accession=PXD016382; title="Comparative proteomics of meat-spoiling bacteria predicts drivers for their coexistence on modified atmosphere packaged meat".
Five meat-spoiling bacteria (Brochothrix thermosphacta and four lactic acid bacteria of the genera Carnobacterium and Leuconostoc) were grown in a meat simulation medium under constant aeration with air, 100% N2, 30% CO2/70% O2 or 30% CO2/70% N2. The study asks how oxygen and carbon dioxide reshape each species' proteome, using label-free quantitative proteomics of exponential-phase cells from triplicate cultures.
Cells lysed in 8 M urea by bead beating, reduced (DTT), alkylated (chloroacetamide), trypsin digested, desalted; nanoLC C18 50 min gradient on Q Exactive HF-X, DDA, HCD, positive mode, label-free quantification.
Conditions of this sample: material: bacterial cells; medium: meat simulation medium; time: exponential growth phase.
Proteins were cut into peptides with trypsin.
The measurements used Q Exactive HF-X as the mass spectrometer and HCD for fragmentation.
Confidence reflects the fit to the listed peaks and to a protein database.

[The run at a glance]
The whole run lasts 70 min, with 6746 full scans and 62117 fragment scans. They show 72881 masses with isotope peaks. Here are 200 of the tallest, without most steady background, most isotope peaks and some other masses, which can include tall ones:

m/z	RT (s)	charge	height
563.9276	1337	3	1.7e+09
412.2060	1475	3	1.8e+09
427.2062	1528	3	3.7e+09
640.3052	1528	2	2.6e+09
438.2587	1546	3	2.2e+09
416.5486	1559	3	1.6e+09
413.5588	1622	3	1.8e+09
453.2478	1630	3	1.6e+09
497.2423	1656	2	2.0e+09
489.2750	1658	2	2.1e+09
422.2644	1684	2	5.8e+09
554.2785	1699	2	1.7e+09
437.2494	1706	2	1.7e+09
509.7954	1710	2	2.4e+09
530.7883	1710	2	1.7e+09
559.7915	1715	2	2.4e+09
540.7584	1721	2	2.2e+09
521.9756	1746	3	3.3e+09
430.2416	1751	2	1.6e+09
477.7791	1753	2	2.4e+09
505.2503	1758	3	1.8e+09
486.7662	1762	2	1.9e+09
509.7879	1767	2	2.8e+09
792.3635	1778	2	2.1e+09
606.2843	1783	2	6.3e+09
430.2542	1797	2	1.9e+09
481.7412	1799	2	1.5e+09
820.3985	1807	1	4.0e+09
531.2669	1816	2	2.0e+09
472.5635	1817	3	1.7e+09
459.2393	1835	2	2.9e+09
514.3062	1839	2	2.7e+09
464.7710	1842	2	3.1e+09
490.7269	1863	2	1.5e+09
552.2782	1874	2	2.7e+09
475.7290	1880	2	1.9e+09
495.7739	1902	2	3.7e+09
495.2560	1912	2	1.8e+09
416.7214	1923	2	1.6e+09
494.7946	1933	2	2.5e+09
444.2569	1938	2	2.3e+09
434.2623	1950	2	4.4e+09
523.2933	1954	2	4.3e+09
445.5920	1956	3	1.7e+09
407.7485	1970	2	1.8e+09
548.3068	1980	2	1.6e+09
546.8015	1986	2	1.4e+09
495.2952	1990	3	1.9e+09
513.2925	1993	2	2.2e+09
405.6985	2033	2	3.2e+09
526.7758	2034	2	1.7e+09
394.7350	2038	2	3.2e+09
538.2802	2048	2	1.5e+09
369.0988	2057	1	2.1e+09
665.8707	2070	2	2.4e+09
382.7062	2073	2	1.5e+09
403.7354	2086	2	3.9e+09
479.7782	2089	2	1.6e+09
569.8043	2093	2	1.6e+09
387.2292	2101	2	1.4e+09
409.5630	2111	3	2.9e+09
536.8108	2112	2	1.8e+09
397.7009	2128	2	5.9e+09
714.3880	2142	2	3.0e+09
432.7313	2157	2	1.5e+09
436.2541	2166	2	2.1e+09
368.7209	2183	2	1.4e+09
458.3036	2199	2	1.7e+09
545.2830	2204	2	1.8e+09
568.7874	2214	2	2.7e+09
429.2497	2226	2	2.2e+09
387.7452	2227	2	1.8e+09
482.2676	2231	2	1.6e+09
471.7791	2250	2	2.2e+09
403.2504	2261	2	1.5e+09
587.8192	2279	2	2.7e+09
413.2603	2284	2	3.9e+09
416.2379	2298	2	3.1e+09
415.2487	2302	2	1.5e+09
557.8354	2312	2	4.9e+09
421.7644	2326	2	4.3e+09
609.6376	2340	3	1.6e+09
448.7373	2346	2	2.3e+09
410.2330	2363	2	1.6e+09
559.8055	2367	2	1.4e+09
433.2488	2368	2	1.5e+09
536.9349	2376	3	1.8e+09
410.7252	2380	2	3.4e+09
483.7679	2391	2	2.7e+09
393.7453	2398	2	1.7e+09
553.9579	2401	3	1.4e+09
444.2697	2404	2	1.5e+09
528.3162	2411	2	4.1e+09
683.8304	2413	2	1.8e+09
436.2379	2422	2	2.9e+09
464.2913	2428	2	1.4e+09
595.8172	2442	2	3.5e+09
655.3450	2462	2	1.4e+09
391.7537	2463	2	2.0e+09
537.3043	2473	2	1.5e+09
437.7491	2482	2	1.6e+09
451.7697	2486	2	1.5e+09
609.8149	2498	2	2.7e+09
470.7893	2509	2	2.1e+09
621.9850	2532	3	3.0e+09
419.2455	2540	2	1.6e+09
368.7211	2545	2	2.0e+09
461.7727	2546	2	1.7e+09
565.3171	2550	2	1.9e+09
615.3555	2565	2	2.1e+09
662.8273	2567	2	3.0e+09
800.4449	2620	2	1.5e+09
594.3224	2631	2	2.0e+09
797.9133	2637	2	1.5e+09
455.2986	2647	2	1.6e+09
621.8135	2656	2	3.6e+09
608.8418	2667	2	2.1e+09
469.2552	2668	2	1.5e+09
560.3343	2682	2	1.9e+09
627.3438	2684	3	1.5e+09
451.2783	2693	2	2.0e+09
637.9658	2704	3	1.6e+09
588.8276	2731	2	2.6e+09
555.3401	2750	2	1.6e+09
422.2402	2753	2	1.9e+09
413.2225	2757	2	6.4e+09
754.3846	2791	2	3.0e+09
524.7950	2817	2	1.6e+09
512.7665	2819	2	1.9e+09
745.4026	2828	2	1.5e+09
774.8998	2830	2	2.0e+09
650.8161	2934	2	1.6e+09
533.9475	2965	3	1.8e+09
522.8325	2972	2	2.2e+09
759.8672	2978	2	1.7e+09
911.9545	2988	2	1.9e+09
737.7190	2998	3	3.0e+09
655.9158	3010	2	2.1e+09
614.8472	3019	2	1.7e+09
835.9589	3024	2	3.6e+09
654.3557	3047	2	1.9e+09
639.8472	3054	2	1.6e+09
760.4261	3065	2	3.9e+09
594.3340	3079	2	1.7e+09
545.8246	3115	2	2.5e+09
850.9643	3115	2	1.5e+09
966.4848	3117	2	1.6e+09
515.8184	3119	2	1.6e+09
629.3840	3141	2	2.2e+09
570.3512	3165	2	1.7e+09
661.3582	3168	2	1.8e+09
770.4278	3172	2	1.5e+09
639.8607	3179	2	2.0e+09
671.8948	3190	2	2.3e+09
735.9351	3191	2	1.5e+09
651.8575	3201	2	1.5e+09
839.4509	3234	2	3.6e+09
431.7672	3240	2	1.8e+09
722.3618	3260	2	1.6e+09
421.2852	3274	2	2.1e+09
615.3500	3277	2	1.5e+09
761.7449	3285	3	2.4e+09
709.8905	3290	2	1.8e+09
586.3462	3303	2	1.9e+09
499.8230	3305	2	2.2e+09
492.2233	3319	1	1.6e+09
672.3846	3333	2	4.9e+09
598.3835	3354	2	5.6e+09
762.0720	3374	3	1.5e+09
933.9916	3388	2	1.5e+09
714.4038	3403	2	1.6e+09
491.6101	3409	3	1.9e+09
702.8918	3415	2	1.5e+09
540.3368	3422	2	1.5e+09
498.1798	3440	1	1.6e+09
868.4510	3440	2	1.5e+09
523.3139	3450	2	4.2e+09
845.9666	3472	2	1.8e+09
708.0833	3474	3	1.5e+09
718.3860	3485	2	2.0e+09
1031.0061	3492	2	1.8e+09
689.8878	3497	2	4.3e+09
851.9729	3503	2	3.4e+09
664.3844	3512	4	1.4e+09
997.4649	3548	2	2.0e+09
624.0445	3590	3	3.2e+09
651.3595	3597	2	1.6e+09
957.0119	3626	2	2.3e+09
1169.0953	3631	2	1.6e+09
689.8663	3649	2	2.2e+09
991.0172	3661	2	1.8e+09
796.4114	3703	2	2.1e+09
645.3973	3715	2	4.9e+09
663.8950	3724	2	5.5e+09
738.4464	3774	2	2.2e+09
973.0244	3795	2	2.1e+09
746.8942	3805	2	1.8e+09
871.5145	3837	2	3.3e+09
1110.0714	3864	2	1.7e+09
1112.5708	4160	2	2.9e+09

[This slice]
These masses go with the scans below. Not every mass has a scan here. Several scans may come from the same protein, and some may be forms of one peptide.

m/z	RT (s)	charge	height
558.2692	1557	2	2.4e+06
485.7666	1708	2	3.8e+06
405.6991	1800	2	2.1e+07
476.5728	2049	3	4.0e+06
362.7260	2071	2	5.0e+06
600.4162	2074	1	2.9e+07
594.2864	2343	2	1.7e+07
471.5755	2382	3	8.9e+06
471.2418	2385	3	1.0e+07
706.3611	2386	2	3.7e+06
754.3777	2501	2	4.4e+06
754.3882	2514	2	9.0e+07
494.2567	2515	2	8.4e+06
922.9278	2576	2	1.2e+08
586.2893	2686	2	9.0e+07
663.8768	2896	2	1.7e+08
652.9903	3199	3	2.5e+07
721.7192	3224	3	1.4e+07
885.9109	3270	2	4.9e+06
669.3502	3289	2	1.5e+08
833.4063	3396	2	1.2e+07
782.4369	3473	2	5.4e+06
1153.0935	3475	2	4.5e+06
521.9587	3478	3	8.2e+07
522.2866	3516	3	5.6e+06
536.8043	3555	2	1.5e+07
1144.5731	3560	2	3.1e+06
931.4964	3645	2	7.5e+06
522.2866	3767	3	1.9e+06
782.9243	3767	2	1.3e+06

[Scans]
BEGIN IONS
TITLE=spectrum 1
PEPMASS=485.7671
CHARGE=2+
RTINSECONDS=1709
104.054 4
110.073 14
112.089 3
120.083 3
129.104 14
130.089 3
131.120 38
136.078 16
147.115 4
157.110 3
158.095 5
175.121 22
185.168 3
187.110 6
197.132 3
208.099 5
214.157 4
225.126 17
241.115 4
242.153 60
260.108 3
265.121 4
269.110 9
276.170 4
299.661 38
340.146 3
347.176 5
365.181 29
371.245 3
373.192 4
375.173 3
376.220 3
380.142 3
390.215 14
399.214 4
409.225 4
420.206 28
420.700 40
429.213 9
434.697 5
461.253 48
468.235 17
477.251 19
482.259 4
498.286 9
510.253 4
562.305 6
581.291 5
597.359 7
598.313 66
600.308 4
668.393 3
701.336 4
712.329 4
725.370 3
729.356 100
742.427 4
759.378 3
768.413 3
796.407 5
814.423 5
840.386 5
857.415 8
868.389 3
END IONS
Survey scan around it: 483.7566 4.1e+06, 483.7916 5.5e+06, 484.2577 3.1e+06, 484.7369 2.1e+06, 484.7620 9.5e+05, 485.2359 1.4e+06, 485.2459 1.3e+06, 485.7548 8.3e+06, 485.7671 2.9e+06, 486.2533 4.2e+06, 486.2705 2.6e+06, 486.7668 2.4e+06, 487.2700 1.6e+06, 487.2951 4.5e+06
Peptide matches: {"RLYEYAR": 0.90}
Ion assignments: 175.12 = y1 | 477.25 = p-NH3 2+ | 136.08 = Imm-Y | 562.31 = b4 | 814.42 = y6 | 796.41 = b6 | 158.10 = y1-NH3 | 701.34 = y5 | 409.23 = y3 | 112.09 = Imm-R-NH3 | 768.41 = a6 | 725.37 = b5 | 157.11 = y1-H2O

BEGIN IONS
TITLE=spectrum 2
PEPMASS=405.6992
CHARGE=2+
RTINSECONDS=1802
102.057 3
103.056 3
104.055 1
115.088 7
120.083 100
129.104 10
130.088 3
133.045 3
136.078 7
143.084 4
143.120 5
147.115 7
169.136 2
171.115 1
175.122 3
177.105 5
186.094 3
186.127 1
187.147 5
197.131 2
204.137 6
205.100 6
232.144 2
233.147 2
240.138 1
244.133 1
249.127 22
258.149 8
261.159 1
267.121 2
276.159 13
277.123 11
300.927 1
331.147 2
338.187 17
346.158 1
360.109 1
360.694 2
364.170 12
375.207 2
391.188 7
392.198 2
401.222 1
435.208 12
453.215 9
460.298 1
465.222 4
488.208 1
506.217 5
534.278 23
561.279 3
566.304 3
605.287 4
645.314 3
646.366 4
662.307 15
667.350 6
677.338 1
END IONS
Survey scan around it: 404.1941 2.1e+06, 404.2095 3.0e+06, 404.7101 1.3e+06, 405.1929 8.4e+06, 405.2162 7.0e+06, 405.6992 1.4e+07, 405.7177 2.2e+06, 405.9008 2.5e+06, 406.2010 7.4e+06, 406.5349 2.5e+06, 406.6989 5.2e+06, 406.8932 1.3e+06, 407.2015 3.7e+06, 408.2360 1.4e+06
Peptide matches: {"FEVAC[+57.0215]GK": 0.99}
Ion assignments: 120.08 = Imm-F | 534.28 = y5 | 249.13 = a2 | 435.21 = y4 | 364.17 = y3 | 277.12 = b2 | 129.10 = y1-H2O | 147.12 = y1 | 204.14 = y2 | 143.12 = VA-CO internal | 645.31 = y6-H2O | 102.06 = Imm-E | 130.09 = y1-NH3 | 133.05 = Imm-C(cam) | 331.15 = VAC[+57.0215] internal | 171.12 = VA internal | 186.13 = y2-H2O | 346.16 = y3-H2O
Probable co-eluting peptide: FGVDEDK/2 at m/z 405.19, with 205.10 = b2 | 391.19 = y3 | 506.22 = y4 | 605.29 = y5 | 662.31 = y6

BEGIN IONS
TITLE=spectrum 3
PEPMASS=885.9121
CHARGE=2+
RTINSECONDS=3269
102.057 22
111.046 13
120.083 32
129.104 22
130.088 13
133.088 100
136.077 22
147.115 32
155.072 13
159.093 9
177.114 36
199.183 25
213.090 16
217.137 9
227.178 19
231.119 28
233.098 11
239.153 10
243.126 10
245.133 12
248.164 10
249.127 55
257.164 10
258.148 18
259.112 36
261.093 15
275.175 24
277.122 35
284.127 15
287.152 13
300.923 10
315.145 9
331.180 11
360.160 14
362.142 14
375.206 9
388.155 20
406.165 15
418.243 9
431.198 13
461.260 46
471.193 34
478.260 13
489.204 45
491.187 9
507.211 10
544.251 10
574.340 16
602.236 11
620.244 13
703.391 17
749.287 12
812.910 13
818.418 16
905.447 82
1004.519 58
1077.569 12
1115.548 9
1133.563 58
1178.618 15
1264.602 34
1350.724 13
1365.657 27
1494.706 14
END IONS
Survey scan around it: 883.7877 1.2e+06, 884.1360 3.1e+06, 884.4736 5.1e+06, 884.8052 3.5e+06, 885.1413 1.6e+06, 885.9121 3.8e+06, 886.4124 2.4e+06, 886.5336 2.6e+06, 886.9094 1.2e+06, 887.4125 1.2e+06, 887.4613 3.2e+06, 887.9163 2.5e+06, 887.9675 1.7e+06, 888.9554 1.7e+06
Peptide matches: {"EFETMEVSDELWQK": 0.99}
Ion assignments: 905.45 = y7 | 1004.52 = y8 | 1133.56 = y9 | 249.13 = a2 | 461.26 = y3 | 489.20 = b4-H2O | 259.11 = b2-H2O | 277.12 = b2 | 1264.60 = y10 | 147.12 = y1 | 120.08 = Imm-F | 1365.66 = y11 | 275.18 = y2 | 129.10 = y1-H2O | 102.06 = a1 | 388.16 = b3-H2O | 258.15 = y2-NH3 | 703.39 = y5 | 574.34 = y4 | 818.42 = y6 | 261.09 = ME internal | 406.17 = b3 | 1494.71 = y12 | 362.14 = ETM internal | 130.09 = y1-NH3 | 620.24 = b5-H2O | 749.29 = b6-H2O | 233.10 = TM internal | 257.16 = y2-H2O | 544.25 = DELW internal | 507.21 = b4 | 491.19 = ETME internal | 159.09 = Imm-W | 1115.55 = y9-H2O
Probable co-eluting peptide: FPADYTANMLGITETK/2 at m/z 886.44, with 245.13 = b2 | 248.16 = y2 | 431.20 = b4 | 478.26 = y4 | 1077.57 = y10 | 1178.62 = y11

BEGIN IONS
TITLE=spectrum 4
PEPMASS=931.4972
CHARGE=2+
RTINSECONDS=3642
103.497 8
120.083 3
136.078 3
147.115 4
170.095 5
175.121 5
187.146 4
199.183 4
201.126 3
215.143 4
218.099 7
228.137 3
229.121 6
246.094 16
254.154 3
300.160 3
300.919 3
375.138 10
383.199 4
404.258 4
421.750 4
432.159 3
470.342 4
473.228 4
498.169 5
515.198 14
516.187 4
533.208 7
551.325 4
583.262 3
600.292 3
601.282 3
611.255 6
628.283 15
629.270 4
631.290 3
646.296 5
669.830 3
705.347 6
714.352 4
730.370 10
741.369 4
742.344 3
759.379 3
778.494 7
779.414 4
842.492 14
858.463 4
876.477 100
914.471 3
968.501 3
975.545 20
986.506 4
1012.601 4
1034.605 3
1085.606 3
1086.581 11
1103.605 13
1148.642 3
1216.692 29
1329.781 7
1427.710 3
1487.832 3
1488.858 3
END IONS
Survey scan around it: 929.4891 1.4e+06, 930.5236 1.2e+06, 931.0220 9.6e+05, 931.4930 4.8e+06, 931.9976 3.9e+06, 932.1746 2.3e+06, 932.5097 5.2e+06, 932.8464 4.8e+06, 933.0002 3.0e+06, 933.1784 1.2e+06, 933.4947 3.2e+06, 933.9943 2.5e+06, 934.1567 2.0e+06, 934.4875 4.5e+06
Peptide matches: {"NMEGTIIQVPPMFSAVK": 0.99}
Ion assignments: 876.48 = y8 | 1216.69 = y11 | 975.55 = y9 | 246.09 = b2 | 628.28 = b6-H2O | 515.20 = b5-H2O | 1103.61 = y10 | 1086.58 = y10-NH3 | 375.14 = b3 | 218.10 = a2 | 533.21 = b5 | 1329.78 = y12 | 646.30 = b6 | 516.19 = b5-NH3 | 629.27 = b6-NH3 | 779.41 = y7 | 147.12 = y1 | 858.46 = y8-H2O | 404.26 = y4 | 187.15 = TI-CO internal | 986.51 = b9 | 741.37 = b7-H2O | 215.14 = TI internal | 551.33 = y5 | 473.23 = PPMF internal | 228.14 = QV internal | 1487.83 = y14 | 759.38 = b7 | 432.16 = b4 | 120.08 = Imm-F | 968.50 = b9-H2O | 1085.61 = y10-H2O

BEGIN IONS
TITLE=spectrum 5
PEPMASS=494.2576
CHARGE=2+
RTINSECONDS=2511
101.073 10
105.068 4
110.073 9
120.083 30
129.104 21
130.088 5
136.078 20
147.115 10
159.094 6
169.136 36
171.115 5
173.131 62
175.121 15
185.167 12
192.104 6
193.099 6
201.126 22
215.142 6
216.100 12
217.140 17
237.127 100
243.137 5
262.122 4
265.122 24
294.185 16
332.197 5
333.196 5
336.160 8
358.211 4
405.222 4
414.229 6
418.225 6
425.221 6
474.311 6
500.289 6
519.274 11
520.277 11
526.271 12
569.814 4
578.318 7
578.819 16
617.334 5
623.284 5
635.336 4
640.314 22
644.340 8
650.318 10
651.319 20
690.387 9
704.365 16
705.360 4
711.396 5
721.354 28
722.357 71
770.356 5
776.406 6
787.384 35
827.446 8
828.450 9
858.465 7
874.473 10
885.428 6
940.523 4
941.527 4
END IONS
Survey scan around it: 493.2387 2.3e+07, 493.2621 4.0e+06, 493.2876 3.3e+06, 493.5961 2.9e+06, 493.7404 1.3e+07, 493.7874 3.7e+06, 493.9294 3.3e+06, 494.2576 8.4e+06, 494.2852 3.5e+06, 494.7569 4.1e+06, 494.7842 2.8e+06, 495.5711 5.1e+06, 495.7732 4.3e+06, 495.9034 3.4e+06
Peptide matches: {"SLFNTYSR": 0.99}
Ion assignments: 173.13 = a2 | 787.38 = y6 | 120.08 = Imm-F | 640.31 = y5 | 201.13 = b2 | 136.08 = Imm-Y | 175.12 = y1 | 526.27 = y4 | 425.22 = y3 | 770.36 = y6-NH3 | 623.28 = y5-NH3
Probable co-eluting peptide: TYAMTGWR/2 at m/z 493.24, with 265.12 = b2 | 336.16 = b3 | 418.23 = y3 | 519.27 = y4 | 650.32 = y5 | 721.35 = y6

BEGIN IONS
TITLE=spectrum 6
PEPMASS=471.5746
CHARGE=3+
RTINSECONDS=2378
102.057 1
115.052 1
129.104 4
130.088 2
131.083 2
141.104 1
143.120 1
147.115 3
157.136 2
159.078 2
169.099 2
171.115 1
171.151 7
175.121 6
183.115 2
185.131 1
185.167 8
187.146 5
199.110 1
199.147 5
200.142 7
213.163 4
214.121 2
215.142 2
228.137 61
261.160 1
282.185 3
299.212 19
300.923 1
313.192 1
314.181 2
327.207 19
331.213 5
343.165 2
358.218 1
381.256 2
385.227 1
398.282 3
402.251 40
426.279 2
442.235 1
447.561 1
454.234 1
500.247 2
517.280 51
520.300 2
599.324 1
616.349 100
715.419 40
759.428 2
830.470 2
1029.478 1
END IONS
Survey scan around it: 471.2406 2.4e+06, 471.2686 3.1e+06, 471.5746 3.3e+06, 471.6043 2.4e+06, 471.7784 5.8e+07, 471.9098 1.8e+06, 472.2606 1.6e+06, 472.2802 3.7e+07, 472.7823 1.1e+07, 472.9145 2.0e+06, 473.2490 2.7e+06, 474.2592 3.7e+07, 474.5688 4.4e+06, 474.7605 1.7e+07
Peptide matches: unknown

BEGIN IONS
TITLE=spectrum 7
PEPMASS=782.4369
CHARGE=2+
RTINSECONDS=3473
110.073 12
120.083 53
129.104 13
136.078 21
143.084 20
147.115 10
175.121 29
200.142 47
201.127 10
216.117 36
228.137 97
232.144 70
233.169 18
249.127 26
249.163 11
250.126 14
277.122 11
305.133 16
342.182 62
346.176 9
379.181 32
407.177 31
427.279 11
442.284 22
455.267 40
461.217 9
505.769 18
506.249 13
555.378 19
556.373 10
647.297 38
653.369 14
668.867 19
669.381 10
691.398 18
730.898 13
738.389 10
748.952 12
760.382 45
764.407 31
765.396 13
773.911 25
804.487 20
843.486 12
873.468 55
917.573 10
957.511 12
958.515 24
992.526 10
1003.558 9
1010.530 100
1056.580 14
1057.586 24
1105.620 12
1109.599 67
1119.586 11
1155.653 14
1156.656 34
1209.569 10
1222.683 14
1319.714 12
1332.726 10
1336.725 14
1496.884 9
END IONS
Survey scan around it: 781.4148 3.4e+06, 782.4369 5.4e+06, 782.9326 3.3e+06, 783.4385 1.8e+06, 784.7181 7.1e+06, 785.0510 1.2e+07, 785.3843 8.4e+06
Peptide matches: {"NLNIVHLIWNDGR": 0.99}
Ion assignments: 1010.53 = y8 | 228.14 = b2 | 232.14 = y2 | 1109.60 = y9 | 342.18 = b3 | 873.47 = y7 | 200.14 = a2 | 760.38 = y6 | 455.27 = b4 | 647.30 = y5 | 175.12 = y1 | 804.49 = b7 | 668.87 = y11 2+ | 691.40 = b6 | 505.77 = y8 2+ | 1222.68 = y10 | 1336.73 = y11 | 110.07 = Imm-H | 1319.71 = y11-NH3 | 1332.73 = b11 | 917.57 = b8 | 992.53 = y8-H2O | 461.22 = y4

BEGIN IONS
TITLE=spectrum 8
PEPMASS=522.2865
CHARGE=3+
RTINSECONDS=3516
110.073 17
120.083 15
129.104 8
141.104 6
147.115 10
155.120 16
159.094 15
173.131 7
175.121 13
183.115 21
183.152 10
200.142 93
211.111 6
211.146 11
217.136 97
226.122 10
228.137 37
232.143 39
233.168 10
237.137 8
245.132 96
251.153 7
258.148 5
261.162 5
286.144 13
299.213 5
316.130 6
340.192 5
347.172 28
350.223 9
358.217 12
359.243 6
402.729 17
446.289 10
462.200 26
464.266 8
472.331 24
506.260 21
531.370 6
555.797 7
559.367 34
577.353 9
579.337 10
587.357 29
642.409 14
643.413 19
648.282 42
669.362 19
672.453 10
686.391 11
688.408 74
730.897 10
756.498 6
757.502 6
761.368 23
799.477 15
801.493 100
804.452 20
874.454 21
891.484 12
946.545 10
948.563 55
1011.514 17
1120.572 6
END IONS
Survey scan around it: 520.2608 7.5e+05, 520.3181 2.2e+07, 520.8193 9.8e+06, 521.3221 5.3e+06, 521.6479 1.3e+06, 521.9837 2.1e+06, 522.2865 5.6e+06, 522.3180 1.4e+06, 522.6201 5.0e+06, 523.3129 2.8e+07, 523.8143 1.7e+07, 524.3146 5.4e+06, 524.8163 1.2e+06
Relative to scan 7, this peptide measures about 0.98 Da heavier. Shared peaks include that scan's b2, y1 and y2. Moved by the same mass: scan 7's y4 to 462.20, y5 to 648.28, y6 to 761.37, y7 to 874.45, y8 to 1011.51.
Peptide matches: {"NLNIVHLIWN[+0.9840]DGR": 0.99}
Ion assignments: 200.14 = a2 | 648.28 = y5 | 232.14 = y2 | 228.14 = b2 | 347.17 = y3 | 462.20 = y4 | 761.37 = y6 | 874.45 = y7 | 506.26 = y8 2+ | 669.36 = y11 2+ | 110.07 = Imm-H | 1011.51 = y8 | 159.09 = Imm-W | 175.12 = y1 | 350.22 = IVH internal | 464.27 = NIVH internal | 555.80 = y9 2+ | 316.13 = y5-NH3 2+ | 211.11 = b2-NH3

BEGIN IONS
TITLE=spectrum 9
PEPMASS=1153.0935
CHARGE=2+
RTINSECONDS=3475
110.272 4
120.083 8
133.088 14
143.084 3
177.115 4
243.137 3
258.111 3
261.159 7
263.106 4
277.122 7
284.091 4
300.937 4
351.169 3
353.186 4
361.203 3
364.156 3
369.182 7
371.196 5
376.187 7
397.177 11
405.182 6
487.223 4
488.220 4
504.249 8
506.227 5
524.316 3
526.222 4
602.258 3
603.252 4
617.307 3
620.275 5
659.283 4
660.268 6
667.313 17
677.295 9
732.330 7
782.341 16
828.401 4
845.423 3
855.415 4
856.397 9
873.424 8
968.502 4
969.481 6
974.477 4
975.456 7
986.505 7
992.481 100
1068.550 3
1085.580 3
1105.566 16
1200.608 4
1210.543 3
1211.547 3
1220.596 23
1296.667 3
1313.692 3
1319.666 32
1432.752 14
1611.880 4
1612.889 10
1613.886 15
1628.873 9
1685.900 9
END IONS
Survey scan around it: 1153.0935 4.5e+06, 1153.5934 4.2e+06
Peptide matches: {"AAFDTNGPVIVDIPIDYQDNK": 0.90}
Ion assignments: 992.48 = y8 | 1319.67 = y11 | 1220.60 = y10 | 667.31 = y5 | 782.34 = y6 | 1105.57 = y9 | 1432.75 = y12 | 1628.87 = y14 | 856.40 = b9-NH3 | 1685.90 = y15 | 677.30 = b7 | 504.25 = y4 | 120.08 = Imm-F | 873.42 = b9 | 376.19 = y3 | 261.16 = y2 | 732.33 = PIDYQD internal | 975.46 = y8-NH3 | 986.51 = b10 | 969.48 = b10-NH3 | 660.27 = b7-NH3 | 405.18 = b4 | 620.28 = b6 | 506.23 = b5 | 974.48 = y8-H2O | 855.42 = b9-H2O | 659.28 = b7-H2O | 1200.61 = b12 | 968.50 = b10-H2O | 487.22 = y4-NH3 | 263.11 = FD internal | 603.25 = b6-NH3 | 488.22 = b5-H2O | 364.16 = FDT internal | 524.32 = PVIVD internal | 1085.58 = b11 | 845.42 = a9 | 1313.69 = b13 | 1068.55 = b11-NH3 | 1296.67 = b13-NH3 | 143.08 = b2

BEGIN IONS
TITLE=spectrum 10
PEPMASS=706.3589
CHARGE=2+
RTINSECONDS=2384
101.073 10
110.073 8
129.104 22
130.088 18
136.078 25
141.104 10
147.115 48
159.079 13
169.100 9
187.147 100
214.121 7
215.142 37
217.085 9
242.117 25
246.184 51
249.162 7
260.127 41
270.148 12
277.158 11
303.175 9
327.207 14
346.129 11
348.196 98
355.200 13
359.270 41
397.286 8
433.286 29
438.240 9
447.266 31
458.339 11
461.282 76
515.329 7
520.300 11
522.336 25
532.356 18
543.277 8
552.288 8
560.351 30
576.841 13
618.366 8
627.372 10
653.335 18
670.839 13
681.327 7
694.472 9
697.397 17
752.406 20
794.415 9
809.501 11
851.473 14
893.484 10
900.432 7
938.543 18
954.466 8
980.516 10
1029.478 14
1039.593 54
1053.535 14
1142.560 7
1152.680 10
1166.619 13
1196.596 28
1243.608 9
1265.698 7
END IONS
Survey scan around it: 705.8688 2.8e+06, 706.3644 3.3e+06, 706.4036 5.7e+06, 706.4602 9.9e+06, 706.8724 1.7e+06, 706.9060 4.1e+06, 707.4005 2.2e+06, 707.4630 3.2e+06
Peptide matches: {"APTIEEIDHQMK": 0.90}
Ion assignments: 147.12 = y1 | 129.10 = y1-H2O | 130.09 = y1-NH3 | 1029.48 = y8 | 670.84 = y11 2+ | 270.15 = b3 | 101.07 = Imm-Q | 141.10 = a2 | 1243.61 = y10 | 169.10 = b2 | 543.28 = y4 | 110.07 = Imm-H | 900.43 = y7 | 1142.56 = y9
Probable co-eluting peptide: TGTITEDHVVLVK/2 at m/z 706.40, with 159.08 = b2 | 246.18 = y2 | 260.13 = b3 | 359.27 = y3 | 458.34 = y4 | 694.47 = y6 | 809.50 = y7 | 938.54 = y8 | 954.47 = b9 | 1039.59 = y9 | 1053.54 = b10 | 1152.68 = y10 | 1166.62 = b11

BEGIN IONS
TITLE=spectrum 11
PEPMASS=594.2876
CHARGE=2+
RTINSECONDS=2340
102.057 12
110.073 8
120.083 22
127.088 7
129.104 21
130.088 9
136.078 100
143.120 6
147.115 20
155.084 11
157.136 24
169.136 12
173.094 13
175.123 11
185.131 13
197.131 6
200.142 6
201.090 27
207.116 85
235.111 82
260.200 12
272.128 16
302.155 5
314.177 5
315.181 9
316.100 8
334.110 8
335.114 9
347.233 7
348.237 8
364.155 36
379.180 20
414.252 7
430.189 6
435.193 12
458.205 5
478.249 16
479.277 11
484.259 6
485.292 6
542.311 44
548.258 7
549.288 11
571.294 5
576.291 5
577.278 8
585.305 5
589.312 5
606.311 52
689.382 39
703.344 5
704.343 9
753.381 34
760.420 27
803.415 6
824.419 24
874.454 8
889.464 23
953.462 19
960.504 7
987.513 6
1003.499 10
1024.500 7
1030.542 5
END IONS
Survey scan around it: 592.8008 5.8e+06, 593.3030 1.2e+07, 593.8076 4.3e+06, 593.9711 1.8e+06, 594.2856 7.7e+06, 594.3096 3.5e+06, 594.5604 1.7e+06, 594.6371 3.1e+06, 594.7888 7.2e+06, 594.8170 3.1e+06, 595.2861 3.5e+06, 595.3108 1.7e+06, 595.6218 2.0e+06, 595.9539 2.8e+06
Peptide matches: {"YAEAFGAVGM[+15.9949]R": 0.99}
Ion assignments: 136.08 = Imm-Y | 207.12 = a2 | 235.11 = b2 | 606.31 = y6 | 542.31 = y6-CH4SO | 689.38 = y7-CH4SO | 364.16 = b3 | 753.38 = y7 | 760.42 = y8-CH4SO | 201.09 = AE internal | 824.42 = y8 | 889.46 = y9-CH4SO | 120.08 = Imm-F | 379.18 = y3 | 953.46 = y9 | 272.13 = AEA internal | 478.25 = y4 | 173.09 = AE-CO internal | 435.19 = b4 | 102.06 = Imm-E | 175.12 = y1 | 549.29 = y5 | 315.18 = y3-CH4SO | 414.25 = y4-CH4SO | 960.50 = y10-CH4SO | 1024.50 = y10 | 485.29 = y5-CH4SO

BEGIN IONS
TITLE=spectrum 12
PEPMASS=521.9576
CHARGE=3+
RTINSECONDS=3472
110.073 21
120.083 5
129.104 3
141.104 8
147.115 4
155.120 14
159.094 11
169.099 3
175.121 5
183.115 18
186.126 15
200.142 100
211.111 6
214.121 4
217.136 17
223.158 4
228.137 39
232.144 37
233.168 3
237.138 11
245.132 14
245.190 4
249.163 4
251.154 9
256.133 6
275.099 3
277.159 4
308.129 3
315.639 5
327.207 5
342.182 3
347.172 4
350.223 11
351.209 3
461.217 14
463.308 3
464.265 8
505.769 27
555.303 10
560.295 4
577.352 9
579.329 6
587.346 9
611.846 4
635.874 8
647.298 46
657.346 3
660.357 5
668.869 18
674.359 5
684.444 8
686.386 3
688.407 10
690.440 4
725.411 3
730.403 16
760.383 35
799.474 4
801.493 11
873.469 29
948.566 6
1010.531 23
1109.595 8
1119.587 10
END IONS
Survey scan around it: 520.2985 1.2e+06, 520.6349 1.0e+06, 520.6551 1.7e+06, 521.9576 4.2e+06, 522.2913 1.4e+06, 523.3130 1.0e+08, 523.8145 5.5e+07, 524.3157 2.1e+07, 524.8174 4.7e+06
Same neutral mass as scan 7, at another charge and at about the same time. The peaks in common include scan 7's y4, y5, y6, y7, y8, y8 2+, y9 and y11 2+.
Peptide matches: {"NLNIVHLIWNDGR": 0.99}
Ion assignments: 200.14 = a2 | 647.30 = y5 | 228.14 = b2 | 232.14 = y2 | 760.38 = y6 | 873.47 = y7 | 505.77 = y8 2+ | 1010.53 = y8 | 110.07 = Imm-H | 668.87 = y11 2+ | 461.22 = y4 | 350.22 = IVH internal | 159.09 = Imm-W | 237.14 = VH internal | 555.30 = y9 2+ | 251.15 = HL internal | 464.27 = NIVH internal | 1109.60 = y9 | 211.11 = b2-NH3 | 315.64 = y5-NH3 2+ | 327.21 = NIV internal | 175.12 = y1 | 660.36 = y11-NH3 2+ | 611.85 = y10 2+ | 347.17 = y3 | 223.16 = HL-CO internal | 463.31 = IVHL internal | 725.41 = y12 2+ | 342.18 = b3

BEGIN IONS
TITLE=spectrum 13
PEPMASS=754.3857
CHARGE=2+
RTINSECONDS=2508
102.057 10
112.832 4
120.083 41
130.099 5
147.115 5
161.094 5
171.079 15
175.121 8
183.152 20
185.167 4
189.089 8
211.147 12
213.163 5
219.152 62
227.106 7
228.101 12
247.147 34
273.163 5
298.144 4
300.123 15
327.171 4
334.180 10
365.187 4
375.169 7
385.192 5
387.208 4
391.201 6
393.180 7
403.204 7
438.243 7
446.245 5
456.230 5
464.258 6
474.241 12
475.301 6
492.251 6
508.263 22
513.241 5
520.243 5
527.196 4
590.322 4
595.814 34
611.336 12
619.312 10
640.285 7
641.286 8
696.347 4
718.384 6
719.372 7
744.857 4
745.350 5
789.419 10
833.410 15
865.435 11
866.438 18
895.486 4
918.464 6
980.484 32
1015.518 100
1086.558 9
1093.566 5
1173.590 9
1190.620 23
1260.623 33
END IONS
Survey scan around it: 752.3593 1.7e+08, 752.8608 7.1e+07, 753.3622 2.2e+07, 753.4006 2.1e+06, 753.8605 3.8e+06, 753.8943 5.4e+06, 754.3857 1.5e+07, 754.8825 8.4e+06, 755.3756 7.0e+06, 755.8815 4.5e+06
Peptide matches: {"TSEPIFNEDAGTVK": 0.90}
Ion assignments: 120.08 = Imm-F | 595.81 = y11 2+ | 980.48 = y9 | 1190.62 = y11 | 171.08 = b2-H2O | 833.41 = y8 | 300.12 = b3-H2O | 102.06 = Imm-E | 1173.59 = y11-NH3 | 189.09 = b2 | 719.37 = y7 | 147.12 = y1 | 1093.57 = y10 | 161.09 = a2 | 590.32 = y6
Probable co-eluting peptide: FVSSAPEAVVESER/2 at m/z 753.88, with 175.12 = y1 | 247.15 = b2 | 334.18 = b3 | 391.20 = y3 | 492.25 = b5 | 520.24 = y4 | 619.31 = y5 | 718.38 = y6 | 789.42 = y7 | 918.46 = y8 | 1015.52 = y9 | 1086.56 = y10 | 1260.62 = y12

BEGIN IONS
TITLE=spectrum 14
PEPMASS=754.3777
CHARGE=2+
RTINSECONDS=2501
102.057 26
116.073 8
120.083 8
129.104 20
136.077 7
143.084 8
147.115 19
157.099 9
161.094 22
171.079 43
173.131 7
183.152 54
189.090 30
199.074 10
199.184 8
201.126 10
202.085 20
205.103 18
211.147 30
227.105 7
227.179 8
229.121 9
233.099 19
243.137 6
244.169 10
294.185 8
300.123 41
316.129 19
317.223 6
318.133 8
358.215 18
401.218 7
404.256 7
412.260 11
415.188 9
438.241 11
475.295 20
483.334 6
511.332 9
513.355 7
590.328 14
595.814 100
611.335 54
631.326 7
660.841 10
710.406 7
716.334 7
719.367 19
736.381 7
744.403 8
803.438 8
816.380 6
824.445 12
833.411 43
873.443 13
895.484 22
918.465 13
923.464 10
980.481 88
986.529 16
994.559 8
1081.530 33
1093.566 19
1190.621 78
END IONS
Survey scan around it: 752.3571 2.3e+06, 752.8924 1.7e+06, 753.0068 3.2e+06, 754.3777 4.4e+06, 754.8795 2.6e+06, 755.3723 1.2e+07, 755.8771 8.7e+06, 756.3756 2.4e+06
The same precursor as scan 13 and at about the same time. Shared peaks include that scan's y1, y6, y7, y8, y9, y10, y11 and y11 2+.
Peptide matches: {"TSEPIFNEDAGTVK": 0.99}
Ion assignments: 595.81 = y11 2+ | 980.48 = y9 | 1190.62 = y11 | 183.15 = PI-CO internal | 833.41 = y8 | 171.08 = b2-H2O | 300.12 = b3-H2O | 189.09 = b2 | 211.15 = PI internal | 102.06 = Imm-E | 161.09 = a2 | 129.10 = y1-H2O | 475.30 = y5 | 147.12 = y1 | 1093.57 = y10 | 719.37 = y7 | 358.22 = PIF internal | 590.33 = y6 | 201.13 = TV internal | 415.19 = b4 | 318.13 = b3 | 120.08 = Imm-F | 716.33 = PIFNED internal | 404.26 = y4 | 227.11 = EP internal | 173.13 = TV-CO internal | 816.38 = y8-NH3

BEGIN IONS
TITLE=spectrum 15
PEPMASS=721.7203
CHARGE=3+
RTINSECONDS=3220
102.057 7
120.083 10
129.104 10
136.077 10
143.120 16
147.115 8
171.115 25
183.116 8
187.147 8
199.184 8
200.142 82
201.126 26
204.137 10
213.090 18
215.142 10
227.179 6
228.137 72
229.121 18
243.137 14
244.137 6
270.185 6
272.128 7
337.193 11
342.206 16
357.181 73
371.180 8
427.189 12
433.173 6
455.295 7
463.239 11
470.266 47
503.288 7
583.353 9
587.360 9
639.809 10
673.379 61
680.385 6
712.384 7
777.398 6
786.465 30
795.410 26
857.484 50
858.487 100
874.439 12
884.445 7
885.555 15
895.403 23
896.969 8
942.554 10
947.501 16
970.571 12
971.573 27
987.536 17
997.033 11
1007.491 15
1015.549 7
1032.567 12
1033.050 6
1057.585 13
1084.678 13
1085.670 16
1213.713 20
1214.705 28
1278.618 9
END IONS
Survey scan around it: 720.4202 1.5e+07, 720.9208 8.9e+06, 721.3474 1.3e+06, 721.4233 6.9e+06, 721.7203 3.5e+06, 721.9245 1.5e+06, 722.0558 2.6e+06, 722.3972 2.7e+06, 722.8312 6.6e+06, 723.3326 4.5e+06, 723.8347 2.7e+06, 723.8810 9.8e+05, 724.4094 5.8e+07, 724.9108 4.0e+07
Peptide matches: {"IGHTGTLDPDVDGVLPIC[+57.0215]VGK": 0.99}
Ion assignments: 673.38 = y6 | 786.47 = y7 | 795.41 = b8 | 171.12 = b2 | 143.12 = a2 | 1007.49 = b10 | 1057.59 = y10 | 427.19 = DPDV internal | 337.19 = y6 2+ | 463.24 = y4 | 204.14 = y2 | 942.55 = y9 | 129.10 = y1-H2O | 639.81 = b13 2+ | 1278.62 = b13 | 371.18 = PIC[+57.0215] internal | 147.12 = y1 | 272.13 = VDG internal | 270.19 = GVL internal | 680.39 = b7 | 777.40 = b8-H2O

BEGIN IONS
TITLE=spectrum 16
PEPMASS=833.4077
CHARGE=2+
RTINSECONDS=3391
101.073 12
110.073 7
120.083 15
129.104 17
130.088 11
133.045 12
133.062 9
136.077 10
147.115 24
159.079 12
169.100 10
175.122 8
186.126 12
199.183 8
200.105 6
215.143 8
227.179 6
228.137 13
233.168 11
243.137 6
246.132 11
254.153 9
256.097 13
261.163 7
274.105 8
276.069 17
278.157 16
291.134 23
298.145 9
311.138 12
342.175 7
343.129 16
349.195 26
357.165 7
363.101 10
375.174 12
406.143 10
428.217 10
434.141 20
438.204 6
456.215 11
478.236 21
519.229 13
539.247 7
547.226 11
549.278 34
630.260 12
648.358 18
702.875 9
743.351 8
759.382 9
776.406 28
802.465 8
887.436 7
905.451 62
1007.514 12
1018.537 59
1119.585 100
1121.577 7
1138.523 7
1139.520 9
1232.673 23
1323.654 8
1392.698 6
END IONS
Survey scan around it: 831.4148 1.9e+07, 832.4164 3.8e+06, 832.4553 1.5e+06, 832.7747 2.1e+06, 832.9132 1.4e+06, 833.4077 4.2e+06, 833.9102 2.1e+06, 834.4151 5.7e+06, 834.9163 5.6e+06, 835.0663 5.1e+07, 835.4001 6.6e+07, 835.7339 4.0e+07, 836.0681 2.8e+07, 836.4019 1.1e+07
Peptide matches: {"ASDC[+57.0215]LTLEQVAEAMK": 0.99}
Ion assignments: 1119.59 = y10 | 905.45 = y8 | 1018.54 = y9 | 549.28 = y5 | 776.41 = y7 | 349.20 = y3 | 147.12 = y1 | 1232.67 = y11 | 478.24 = y4 | 434.14 = b4 | 276.07 = DC[+57.0215] internal | 129.10 = y1-H2O | 278.16 = y2 | 519.23 = a5 | 228.14 = QV internal | 256.10 = b3-H2O | 101.07 = Imm-Q | 159.08 = b2 | 375.17 = C[+57.0215]LT internal | 133.05 = Imm-C(cam) | 630.26 = b6-H2O | 547.23 = b5 | 130.09 = y1-NH3 | 428.22 = EQVA internal | 406.14 = a4 | 363.10 = SDC[+57.0215] internal | 759.38 = y7-NH3 | 743.35 = b7-H2O | 215.14 = LT internal | 274.11 = b3 | 887.44 = y8-H2O | 357.17 = C[+57.0215]LT-H2O internal | 1392.70 = y12 | 243.14 = LE internal

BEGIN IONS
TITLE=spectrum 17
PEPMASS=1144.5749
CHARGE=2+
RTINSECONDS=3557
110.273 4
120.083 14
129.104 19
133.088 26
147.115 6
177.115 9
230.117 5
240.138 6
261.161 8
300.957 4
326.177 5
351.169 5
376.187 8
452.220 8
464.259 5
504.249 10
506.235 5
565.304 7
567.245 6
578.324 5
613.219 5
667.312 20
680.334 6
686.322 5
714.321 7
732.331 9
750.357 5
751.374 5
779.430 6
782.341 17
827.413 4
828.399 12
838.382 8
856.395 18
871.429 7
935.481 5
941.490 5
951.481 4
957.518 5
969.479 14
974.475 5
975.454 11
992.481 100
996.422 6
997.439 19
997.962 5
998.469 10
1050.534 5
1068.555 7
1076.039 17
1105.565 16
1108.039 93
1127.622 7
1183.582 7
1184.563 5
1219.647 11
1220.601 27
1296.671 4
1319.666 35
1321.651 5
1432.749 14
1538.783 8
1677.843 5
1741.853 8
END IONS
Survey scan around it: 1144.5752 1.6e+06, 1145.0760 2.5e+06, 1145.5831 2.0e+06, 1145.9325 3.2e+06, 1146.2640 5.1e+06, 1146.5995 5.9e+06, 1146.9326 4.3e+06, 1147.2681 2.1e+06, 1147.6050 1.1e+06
Compared with scan 9, the neutral mass is about 17.04 Da lighter. The peaks in common include scan 9's y4, y5, y6, y8, y9, y10, y11 and y12. Shifted by that mass: scan 9's b9 to 856.40, b10 to 969.48, b11 to 1068.56, b12 to 1183.58, b13 to 1296.67.
Peptide matches: {"AAFDTN[-17.0265]GPVIVDIPIDYQDNK": 0.70}
Ion assignments: 992.48 = y8 | 1319.67 = y11 | 1220.60 = y10 | 667.31 = y5 | 129.10 = y1-H2O | 856.40 = b9 | 782.34 = y6 | 1105.57 = y9 | 1432.75 = y12 | 969.48 = b10 | 120.08 = Imm-F | 828.40 = a9 | 975.45 = y8-NH3 | 504.25 = y4 | 732.33 = PIDYQD internal | 261.16 = y2 | 376.19 = y3 | 838.38 = b9-H2O | 1183.58 = b12 | 1068.56 = b11 | 147.12 = y1 | 974.48 = y8-H2O | 351.17 = N[-17.0265]GPV internal | 1050.53 = b11-H2O | 941.49 = a10 | 326.18 = DIP internal | 506.24 = b5 | 1296.67 = b13 | 951.48 = b10-H2O

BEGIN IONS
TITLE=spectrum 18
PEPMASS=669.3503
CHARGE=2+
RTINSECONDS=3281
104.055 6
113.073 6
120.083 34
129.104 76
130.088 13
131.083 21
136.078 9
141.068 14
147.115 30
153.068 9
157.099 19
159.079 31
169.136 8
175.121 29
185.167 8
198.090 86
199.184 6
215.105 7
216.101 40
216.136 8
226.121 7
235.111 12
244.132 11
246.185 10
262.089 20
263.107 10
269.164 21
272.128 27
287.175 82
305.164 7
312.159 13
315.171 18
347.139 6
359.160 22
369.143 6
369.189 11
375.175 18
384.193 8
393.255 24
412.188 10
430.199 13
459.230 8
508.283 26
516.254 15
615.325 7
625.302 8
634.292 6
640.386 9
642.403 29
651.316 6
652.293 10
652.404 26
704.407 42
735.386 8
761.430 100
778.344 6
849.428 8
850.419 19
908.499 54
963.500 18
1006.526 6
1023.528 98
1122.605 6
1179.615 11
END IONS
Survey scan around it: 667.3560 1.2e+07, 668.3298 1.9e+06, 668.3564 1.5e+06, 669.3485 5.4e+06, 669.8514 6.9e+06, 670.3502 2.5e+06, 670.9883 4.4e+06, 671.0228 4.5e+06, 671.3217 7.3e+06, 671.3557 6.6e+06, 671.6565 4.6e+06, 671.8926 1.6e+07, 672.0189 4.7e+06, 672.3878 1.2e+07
Peptide matches: {"ASGVDFGPVDFVK": 0.99}
Ion assignments: 761.43 = y7 | 1023.53 = y9 | 198.09 = b3-H2O | 287.18 = a4 | 129.10 = y1-H2O | 908.50 = y8 | 704.41 = y6 | 216.10 = b3 | 120.08 = Imm-F | 159.08 = b2 | 147.12 = y1 | 272.13 = GVD internal | 508.28 = y4 | 393.26 = y3 | 359.16 = SGVD internal | 131.08 = a2 | 157.10 = GV internal | 315.17 = b4 | 141.07 = b2-H2O | 430.20 = b5 | 312.16 = PVD internal | 130.09 = y1-NH3 | 235.11 = DF-CO internal | 1179.62 = y11 | 244.13 = SGV internal | 412.19 = b5-H2O | 263.11 = DF internal | 246.19 = y2 | 459.23 = PVDF internal | 226.12 = SGV-H2O internal | 215.11 = VD internal | 634.29 = b7 | 1122.61 = y10

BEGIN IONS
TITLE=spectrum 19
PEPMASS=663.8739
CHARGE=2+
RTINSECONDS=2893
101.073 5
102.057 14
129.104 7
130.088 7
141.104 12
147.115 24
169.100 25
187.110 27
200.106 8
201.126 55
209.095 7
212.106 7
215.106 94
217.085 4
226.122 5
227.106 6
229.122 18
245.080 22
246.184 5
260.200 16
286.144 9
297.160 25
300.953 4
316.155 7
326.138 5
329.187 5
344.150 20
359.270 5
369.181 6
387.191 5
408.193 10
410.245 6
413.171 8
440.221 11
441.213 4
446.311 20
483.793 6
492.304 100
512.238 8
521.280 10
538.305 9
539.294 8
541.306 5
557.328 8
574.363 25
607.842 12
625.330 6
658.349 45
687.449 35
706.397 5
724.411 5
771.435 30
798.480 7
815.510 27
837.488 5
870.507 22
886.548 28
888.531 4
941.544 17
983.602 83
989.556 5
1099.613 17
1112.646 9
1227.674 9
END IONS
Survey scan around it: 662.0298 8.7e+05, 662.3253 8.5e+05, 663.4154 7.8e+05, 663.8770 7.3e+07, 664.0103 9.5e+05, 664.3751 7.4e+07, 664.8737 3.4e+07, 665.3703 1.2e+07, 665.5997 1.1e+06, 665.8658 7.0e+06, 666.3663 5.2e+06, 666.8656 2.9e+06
Peptide matches: {"VDEPAQLQSVLK": 0.99}
Ion assignments: 492.30 = y9 2+ | 215.11 = b2 | 983.60 = y9 | 687.45 = y6 | 886.55 = y8 | 187.11 = a2 | 815.51 = y7 | 297.16 = PAQ internal | 574.36 = y5 | 169.10 = PA internal | 147.12 = y1 | 245.08 = DE internal | 344.15 = b3 | 260.20 = y2 | 102.06 = Imm-E | 141.10 = PA-CO internal | 1112.65 = y10 | 538.31 = PAQLQ internal | 1227.67 = y11 | 413.17 = DEPA internal | 512.24 = b5 | 200.11 = AQ internal | 798.48 = y7-NH3 | 209.10 = EP-H2O internal | 130.09 = y1-NH3 | 316.16 = a3 | 129.10 = y1-H2O | 483.79 = y9-NH3 2+ | 227.11 = EP internal | 410.25 = PAQL internal | 329.19 = LQS internal | 359.27 = y3 | 326.14 = b3-H2O | 101.07 = Imm-Q | 217.09 = DE-CO internal
Probable co-eluting peptide: DIGTAVLPDAEVK/2 at m/z 664.37, with 229.12 = b2 | 246.18 = y2 | 286.14 = b3 | 387.19 = b4 | 658.35 = y6 | 771.44 = y7 | 870.51 = y8 | 941.54 = y9 | 1099.61 = y11

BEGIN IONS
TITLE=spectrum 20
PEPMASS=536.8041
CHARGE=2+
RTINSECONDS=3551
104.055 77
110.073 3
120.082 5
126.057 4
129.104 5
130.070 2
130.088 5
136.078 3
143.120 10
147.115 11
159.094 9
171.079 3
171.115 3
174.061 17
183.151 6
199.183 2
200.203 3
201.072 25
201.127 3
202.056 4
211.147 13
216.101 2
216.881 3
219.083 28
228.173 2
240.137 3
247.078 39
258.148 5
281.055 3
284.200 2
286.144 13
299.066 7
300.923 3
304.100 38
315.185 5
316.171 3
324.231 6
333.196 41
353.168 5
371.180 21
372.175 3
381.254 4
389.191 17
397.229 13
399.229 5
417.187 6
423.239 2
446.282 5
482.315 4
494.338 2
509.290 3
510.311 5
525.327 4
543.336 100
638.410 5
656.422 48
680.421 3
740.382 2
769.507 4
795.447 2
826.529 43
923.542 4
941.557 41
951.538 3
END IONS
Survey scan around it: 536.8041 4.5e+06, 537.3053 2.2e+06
Peptide matches: {"MDGILPLWK": 0.99}
Ion assignments: 543.34 = y4 | 104.06 = Imm-M | 656.42 = y5 | 826.53 = y7 | 333.20 = y2 | 941.56 = y8 | 247.08 = b2 | 304.10 = b3 | 219.08 = a2 | 389.19 = a4 | 211.15 = LP internal | 397.23 = PLW internal | 286.14 = DGI internal | 147.12 = y1 | 143.12 = GI-CO internal | 159.09 = Imm-W | 324.23 = ILP internal | 417.19 = b4 | 183.15 = LP-CO internal | 446.28 = y3 | 130.09 = y1-NH3 | 129.10 = y1-H2O | 315.19 = y2-H2O | 399.23 = DGIL internal | 510.31 = LPLW internal | 769.51 = y6 | 525.33 = y4-H2O | 923.54 = y8-H2O | 381.25 = GILP internal | 171.12 = GI internal | 316.17 = y2-NH3 | 284.20 = GIL internal

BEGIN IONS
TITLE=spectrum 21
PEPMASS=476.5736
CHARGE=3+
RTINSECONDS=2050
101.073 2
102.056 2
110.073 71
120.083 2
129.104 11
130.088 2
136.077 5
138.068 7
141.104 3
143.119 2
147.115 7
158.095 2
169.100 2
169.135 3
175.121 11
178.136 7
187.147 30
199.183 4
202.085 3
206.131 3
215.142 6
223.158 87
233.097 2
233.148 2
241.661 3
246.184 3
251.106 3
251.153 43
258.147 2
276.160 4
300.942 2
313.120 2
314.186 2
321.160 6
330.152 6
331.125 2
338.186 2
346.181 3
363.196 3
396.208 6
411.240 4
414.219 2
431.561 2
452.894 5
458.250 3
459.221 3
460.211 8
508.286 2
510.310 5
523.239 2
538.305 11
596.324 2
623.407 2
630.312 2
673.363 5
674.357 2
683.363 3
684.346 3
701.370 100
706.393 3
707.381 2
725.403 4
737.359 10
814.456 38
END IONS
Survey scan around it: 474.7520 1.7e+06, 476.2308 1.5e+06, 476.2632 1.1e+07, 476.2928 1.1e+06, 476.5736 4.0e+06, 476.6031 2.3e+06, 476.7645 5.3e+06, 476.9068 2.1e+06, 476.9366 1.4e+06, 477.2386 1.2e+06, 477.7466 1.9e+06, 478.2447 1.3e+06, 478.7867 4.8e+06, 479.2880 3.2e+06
Peptide matches: {"APTIEEIDHQM[+15.9949]K": 0.85}
Ion assignments: 110.07 = Imm-H | 129.10 = y1-H2O | 147.12 = y1 | 141.10 = a2 | 130.09 = y1-NH3 | 630.31 = y10 2+ | 169.10 = b2 | 102.06 = Imm-E | 523.24 = y8 2+

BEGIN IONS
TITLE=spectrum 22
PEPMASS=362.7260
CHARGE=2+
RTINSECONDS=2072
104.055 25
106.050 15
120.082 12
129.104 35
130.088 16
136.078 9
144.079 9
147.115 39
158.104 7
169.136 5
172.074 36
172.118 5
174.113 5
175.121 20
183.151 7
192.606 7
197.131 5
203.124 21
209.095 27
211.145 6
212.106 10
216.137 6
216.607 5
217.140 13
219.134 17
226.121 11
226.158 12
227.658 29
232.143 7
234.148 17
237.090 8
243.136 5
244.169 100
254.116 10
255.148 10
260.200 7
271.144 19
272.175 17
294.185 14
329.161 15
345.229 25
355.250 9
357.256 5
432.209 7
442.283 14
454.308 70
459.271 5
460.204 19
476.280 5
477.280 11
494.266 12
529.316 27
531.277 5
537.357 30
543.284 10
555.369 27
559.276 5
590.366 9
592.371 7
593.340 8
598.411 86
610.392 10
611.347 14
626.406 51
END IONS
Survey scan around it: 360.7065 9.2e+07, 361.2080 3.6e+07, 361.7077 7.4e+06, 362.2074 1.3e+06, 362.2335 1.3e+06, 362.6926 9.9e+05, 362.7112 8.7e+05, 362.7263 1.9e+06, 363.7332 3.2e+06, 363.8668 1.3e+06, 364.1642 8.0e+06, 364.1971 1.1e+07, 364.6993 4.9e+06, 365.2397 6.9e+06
Peptide matches: {"NGVPLPK": 0.99}
Ion assignments: 244.17 = y2 | 454.31 = y4 | 147.12 = y1 | 172.07 = b2 | 129.10 = y1-H2O | 227.66 = y4 2+ | 271.14 = b3 | 130.09 = y1-NH3 | 226.16 = y2-H2O | 254.12 = b3-NH3 | 144.08 = a2 | 357.26 = y3
Probable co-eluting peptide: GRDMVSGLPR/3 at m/z 363.20, with 175.12 = y1 | 272.18 = y2 | 329.16 = b3 | 442.28 = y4 | 460.20 = b4 | 529.32 = y5 | 559.28 = b5

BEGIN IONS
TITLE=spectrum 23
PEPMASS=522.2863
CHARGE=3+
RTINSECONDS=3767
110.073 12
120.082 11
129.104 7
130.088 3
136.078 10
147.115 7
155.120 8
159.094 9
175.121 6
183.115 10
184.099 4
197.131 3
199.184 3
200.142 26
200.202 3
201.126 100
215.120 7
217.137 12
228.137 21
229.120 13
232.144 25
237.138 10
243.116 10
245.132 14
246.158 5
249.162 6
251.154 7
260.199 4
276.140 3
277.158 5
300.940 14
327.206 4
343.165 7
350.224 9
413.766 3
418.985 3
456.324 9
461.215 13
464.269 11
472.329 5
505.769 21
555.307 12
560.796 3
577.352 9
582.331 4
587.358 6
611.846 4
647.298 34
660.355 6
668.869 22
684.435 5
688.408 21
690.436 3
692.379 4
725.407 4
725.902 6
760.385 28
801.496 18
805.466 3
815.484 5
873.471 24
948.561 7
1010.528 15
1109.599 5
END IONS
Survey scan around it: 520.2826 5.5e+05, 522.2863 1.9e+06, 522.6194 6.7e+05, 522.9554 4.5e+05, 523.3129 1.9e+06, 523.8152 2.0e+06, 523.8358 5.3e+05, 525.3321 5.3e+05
Compared with scan 7, this peptide measures about 0.98 Da heavier. Shared peaks include scan 7's y4, y5, y6, y7, y8, y8 2+, y9 and y11 2+. Moved by the same mass: that scan's b2 to 229.12, b3 to 343.17, b6 to 692.38, b7 to 805.47.
Peptide matches: {"N[+0.9840]LNIVHLIWNDGR": 0.90, "NLN[+0.9840]IVHLIWNDGR": 0.05}
Same sequence; the site is what is uncertain.
Ion assignments (first sequence): 201.13 = a2 | 647.30 = y5 | 760.39 = y6 | 200.14 = LN-CO internal | 232.14 = y2 | 873.47 = y7 | 668.87 = y11 2+ | 228.14 = LN internal | 505.77 = y8 2+ | 1010.53 = y8 | 229.12 = b2 | 461.22 = y4 | 555.31 = y9 2+ | 110.07 = Imm-H | 464.27 = NIVH internal | 237.14 = VH internal | 350.22 = IVH internal | 159.09 = Imm-W | 343.17 = b3 | 215.12 = y2-NH3 | 251.15 = HL internal | 725.90 = y12 2+ 13C | 175.12 = y1 | 660.36 = y11-NH3 2+ | 1109.60 = y9 | 327.21 = NIV internal | 692.38 = b6 | 611.85 = y10 2+ | 725.41 = y12 2+ | 805.47 = b7

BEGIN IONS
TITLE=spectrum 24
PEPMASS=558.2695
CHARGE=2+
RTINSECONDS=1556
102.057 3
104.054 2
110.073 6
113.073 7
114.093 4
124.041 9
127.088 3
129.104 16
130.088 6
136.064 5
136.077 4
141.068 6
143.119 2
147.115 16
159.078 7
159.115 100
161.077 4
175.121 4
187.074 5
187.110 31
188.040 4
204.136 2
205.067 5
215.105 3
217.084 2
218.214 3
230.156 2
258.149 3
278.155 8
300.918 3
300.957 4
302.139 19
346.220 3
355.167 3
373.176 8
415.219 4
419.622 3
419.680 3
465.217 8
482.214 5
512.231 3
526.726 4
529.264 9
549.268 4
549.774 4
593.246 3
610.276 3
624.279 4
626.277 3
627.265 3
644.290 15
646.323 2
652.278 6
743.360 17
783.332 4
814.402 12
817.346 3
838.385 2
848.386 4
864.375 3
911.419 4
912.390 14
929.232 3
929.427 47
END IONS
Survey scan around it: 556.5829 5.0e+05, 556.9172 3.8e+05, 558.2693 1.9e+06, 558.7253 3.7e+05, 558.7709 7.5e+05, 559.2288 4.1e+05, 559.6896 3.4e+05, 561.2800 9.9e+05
Peptide matches: {"SVDAVDNHMK": 0.99}
Ion assignments: 159.12 = a2 | 929.43 = y8 | 187.11 = b2 | 302.14 = b3 | 743.36 = y6 | 147.12 = y1 | 129.10 = y1-H2O | 644.29 = y5 | 912.39 = y8-NH3 | 814.40 = y7 | 529.26 = y4 | 278.16 = y2 | 373.18 = b4 | 465.22 = y8 2+ | 159.08 = DA-CO internal | 130.09 = y1-NH3 | 110.07 = Imm-H | 187.07 = DA internal | 549.77 = p-H2O 2+ 13C | 549.27 = p-H2O 2+ | 911.42 = y8-H2O | 415.22 = y3 | 627.27 = y5-NH3 | 215.11 = VD internal | 626.28 = y5-H2O | 512.23 = y4-NH3 | 355.17 = b4-H2O | 104.05 = Imm-M | 838.39 = b8

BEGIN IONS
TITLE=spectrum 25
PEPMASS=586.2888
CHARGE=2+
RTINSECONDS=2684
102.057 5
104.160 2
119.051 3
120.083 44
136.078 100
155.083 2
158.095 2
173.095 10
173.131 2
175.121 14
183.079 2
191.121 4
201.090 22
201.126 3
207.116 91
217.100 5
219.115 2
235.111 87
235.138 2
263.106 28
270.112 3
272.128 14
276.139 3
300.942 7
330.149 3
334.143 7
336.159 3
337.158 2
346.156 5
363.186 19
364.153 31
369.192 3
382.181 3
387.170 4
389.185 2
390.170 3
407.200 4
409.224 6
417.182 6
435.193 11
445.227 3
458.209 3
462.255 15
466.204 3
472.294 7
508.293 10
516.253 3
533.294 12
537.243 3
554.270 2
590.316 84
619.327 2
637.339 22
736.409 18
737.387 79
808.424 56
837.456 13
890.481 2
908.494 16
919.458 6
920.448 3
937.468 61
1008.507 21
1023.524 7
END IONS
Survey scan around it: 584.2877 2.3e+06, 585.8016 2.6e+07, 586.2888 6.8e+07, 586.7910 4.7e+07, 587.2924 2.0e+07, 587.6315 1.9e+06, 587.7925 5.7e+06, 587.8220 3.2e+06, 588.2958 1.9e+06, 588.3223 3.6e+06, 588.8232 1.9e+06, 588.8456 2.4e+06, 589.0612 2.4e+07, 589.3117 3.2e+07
Compared with scan 11, this peptide measures about 16.00 Da lighter. Shared peaks include that scan's b2, b3, b4 and y1. Shifted by that mass: scan 11's y3 to 363.19, y4 to 462.26, y5 to 533.29, y6 to 590.32, y7 to 737.39.
Peptide matches: {"YAEAFGAVGMR": 0.99}
Ion assignments: 136.08 = Imm-Y | 207.12 = a2 | 235.11 = b2 | 590.32 = y6 | 737.39 = y7 | 937.47 = y9 | 808.42 = y8 | 120.08 = Imm-F | 364.15 = b3 | 201.09 = AE internal | 1008.51 = y10 | 363.19 = y3 | 462.26 = y4 | 272.13 = AEA internal | 175.12 = y1 | 533.29 = y5 | 435.19 = b4 | 173.10 = AE-CO internal | 919.46 = y9-H2O | 417.18 = b4-H2O | 102.06 = Imm-E | 346.16 = y3-NH3 | 217.10 = b2-H2O | 407.20 = a4 | 191.12 = AF-CO internal | 336.16 = a3 | 445.23 = y4-NH3 | 276.14 = AFG internal | 920.45 = y9-NH3 | 183.08 = AE-H2O internal | 158.10 = y1-NH3 | 219.12 = AF internal
Probable co-eluting peptide: FDATVEVAYR/2 at m/z 585.80, with 263.11 = b2 | 334.14 = b3 | 409.22 = y3 | 508.29 = y4 | 637.34 = y5 | 736.41 = y6 | 837.46 = y7 | 908.49 = y8 | 1023.52 = y9

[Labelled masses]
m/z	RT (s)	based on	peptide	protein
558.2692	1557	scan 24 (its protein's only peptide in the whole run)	SVDAVDNHMK	Protein-tyrosine-phosphatase (A0A2R8A483) (rests on one peptide)
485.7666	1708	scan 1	RLYEYAR	truB
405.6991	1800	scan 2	FEVAC[+57.0215]GK	truB
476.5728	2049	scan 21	APTIEEIDHQM[+15.9949]K	truB
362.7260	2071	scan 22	NGVPLPK	truB
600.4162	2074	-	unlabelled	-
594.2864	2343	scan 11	YAEAFGAVGM[+15.9949]R	Acetolactate synthase AlsS (A0A5F0MCT4)
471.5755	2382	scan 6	unlabelled	-
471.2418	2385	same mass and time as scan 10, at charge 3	APTIEEIDHQMK	truB
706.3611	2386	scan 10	APTIEEIDHQMK	truB
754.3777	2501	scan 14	TSEPIFNEDAGTVK	truB
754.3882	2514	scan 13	TSEPIFNEDAGTVK	truB
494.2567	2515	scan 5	SLFNTYSR	truB
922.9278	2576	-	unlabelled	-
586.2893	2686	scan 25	YAEAFGAVGMR	Acetolactate synthase AlsS (A0A5F0MCT4)
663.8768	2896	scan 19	VDEPAQLQSVLK	Acetolactate synthase AlsS (A0A5F0MCT4)
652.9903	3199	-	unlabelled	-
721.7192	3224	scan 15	IGHTGTLDPDVDGVLPIC[+57.0215]VGK	truB
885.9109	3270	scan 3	EFETMEVSDELWQK	truB
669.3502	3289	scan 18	ASGVDFGPVDFVK	Acetolactate synthase AlsS (A0A5F0MCT4)
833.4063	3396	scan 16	ASDC[+57.0215]LTLEQVAEAMK	truB
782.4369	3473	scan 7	NLNIVHLIWNDGR	Acetolactate synthase AlsS (A0A5F0MCT4)
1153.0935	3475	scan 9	AAFDTNGPVIVDIPIDYQDNK	Acetolactate synthase AlsS (A0A5F0MCT4)
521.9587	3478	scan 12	NLNIVHLIWNDGR	Acetolactate synthase AlsS (A0A5F0MCT4)
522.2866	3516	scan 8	NLNIVHLIWN[+0.9840]DGR	Acetolactate synthase AlsS (A0A5F0MCT4)
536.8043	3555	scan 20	MDGILPLWK	truB
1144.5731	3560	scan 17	AAFDTN[-17.0265]GPVIVDIPIDYQDNK (uncertain)	Acetolactate synthase AlsS (A0A5F0MCT4), if the peptide is right
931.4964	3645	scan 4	NMEGTIIQVPPMFSAVK	truB
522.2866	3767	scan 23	N[+0.9840]LNIVHLIWNDGR (site uncertain)	Acetolactate synthase AlsS (A0A5F0MCT4)
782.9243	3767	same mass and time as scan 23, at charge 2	N[+0.9840]LNIVHLIWNDGR (site uncertain)	Acetolactate synthase AlsS (A0A5F0MCT4)

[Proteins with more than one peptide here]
- Scans 1, 2, 3, 4, 5, 10, 13, 14, 15, 16, 20, 21 and 22: 11 peptides of tRNA pseudouridine synthase B (truB, A0A7Z8CWX5). These scans cover residues 1-9, 31-51, 94-122, 127-133, 153-166, 169-175, 209-223, 240-253 and 256-270 of its 304 residues.
- Scans 7, 8, 9, 11, 12, 18, 19, 23 and 25: 5 peptides of Acetolactate synthase AlsS (CKN69_12080, A0A5F0MCT4). These scans cover residues 459-471 and 486-542 of its 554 residues. Scan 17 may belong here too.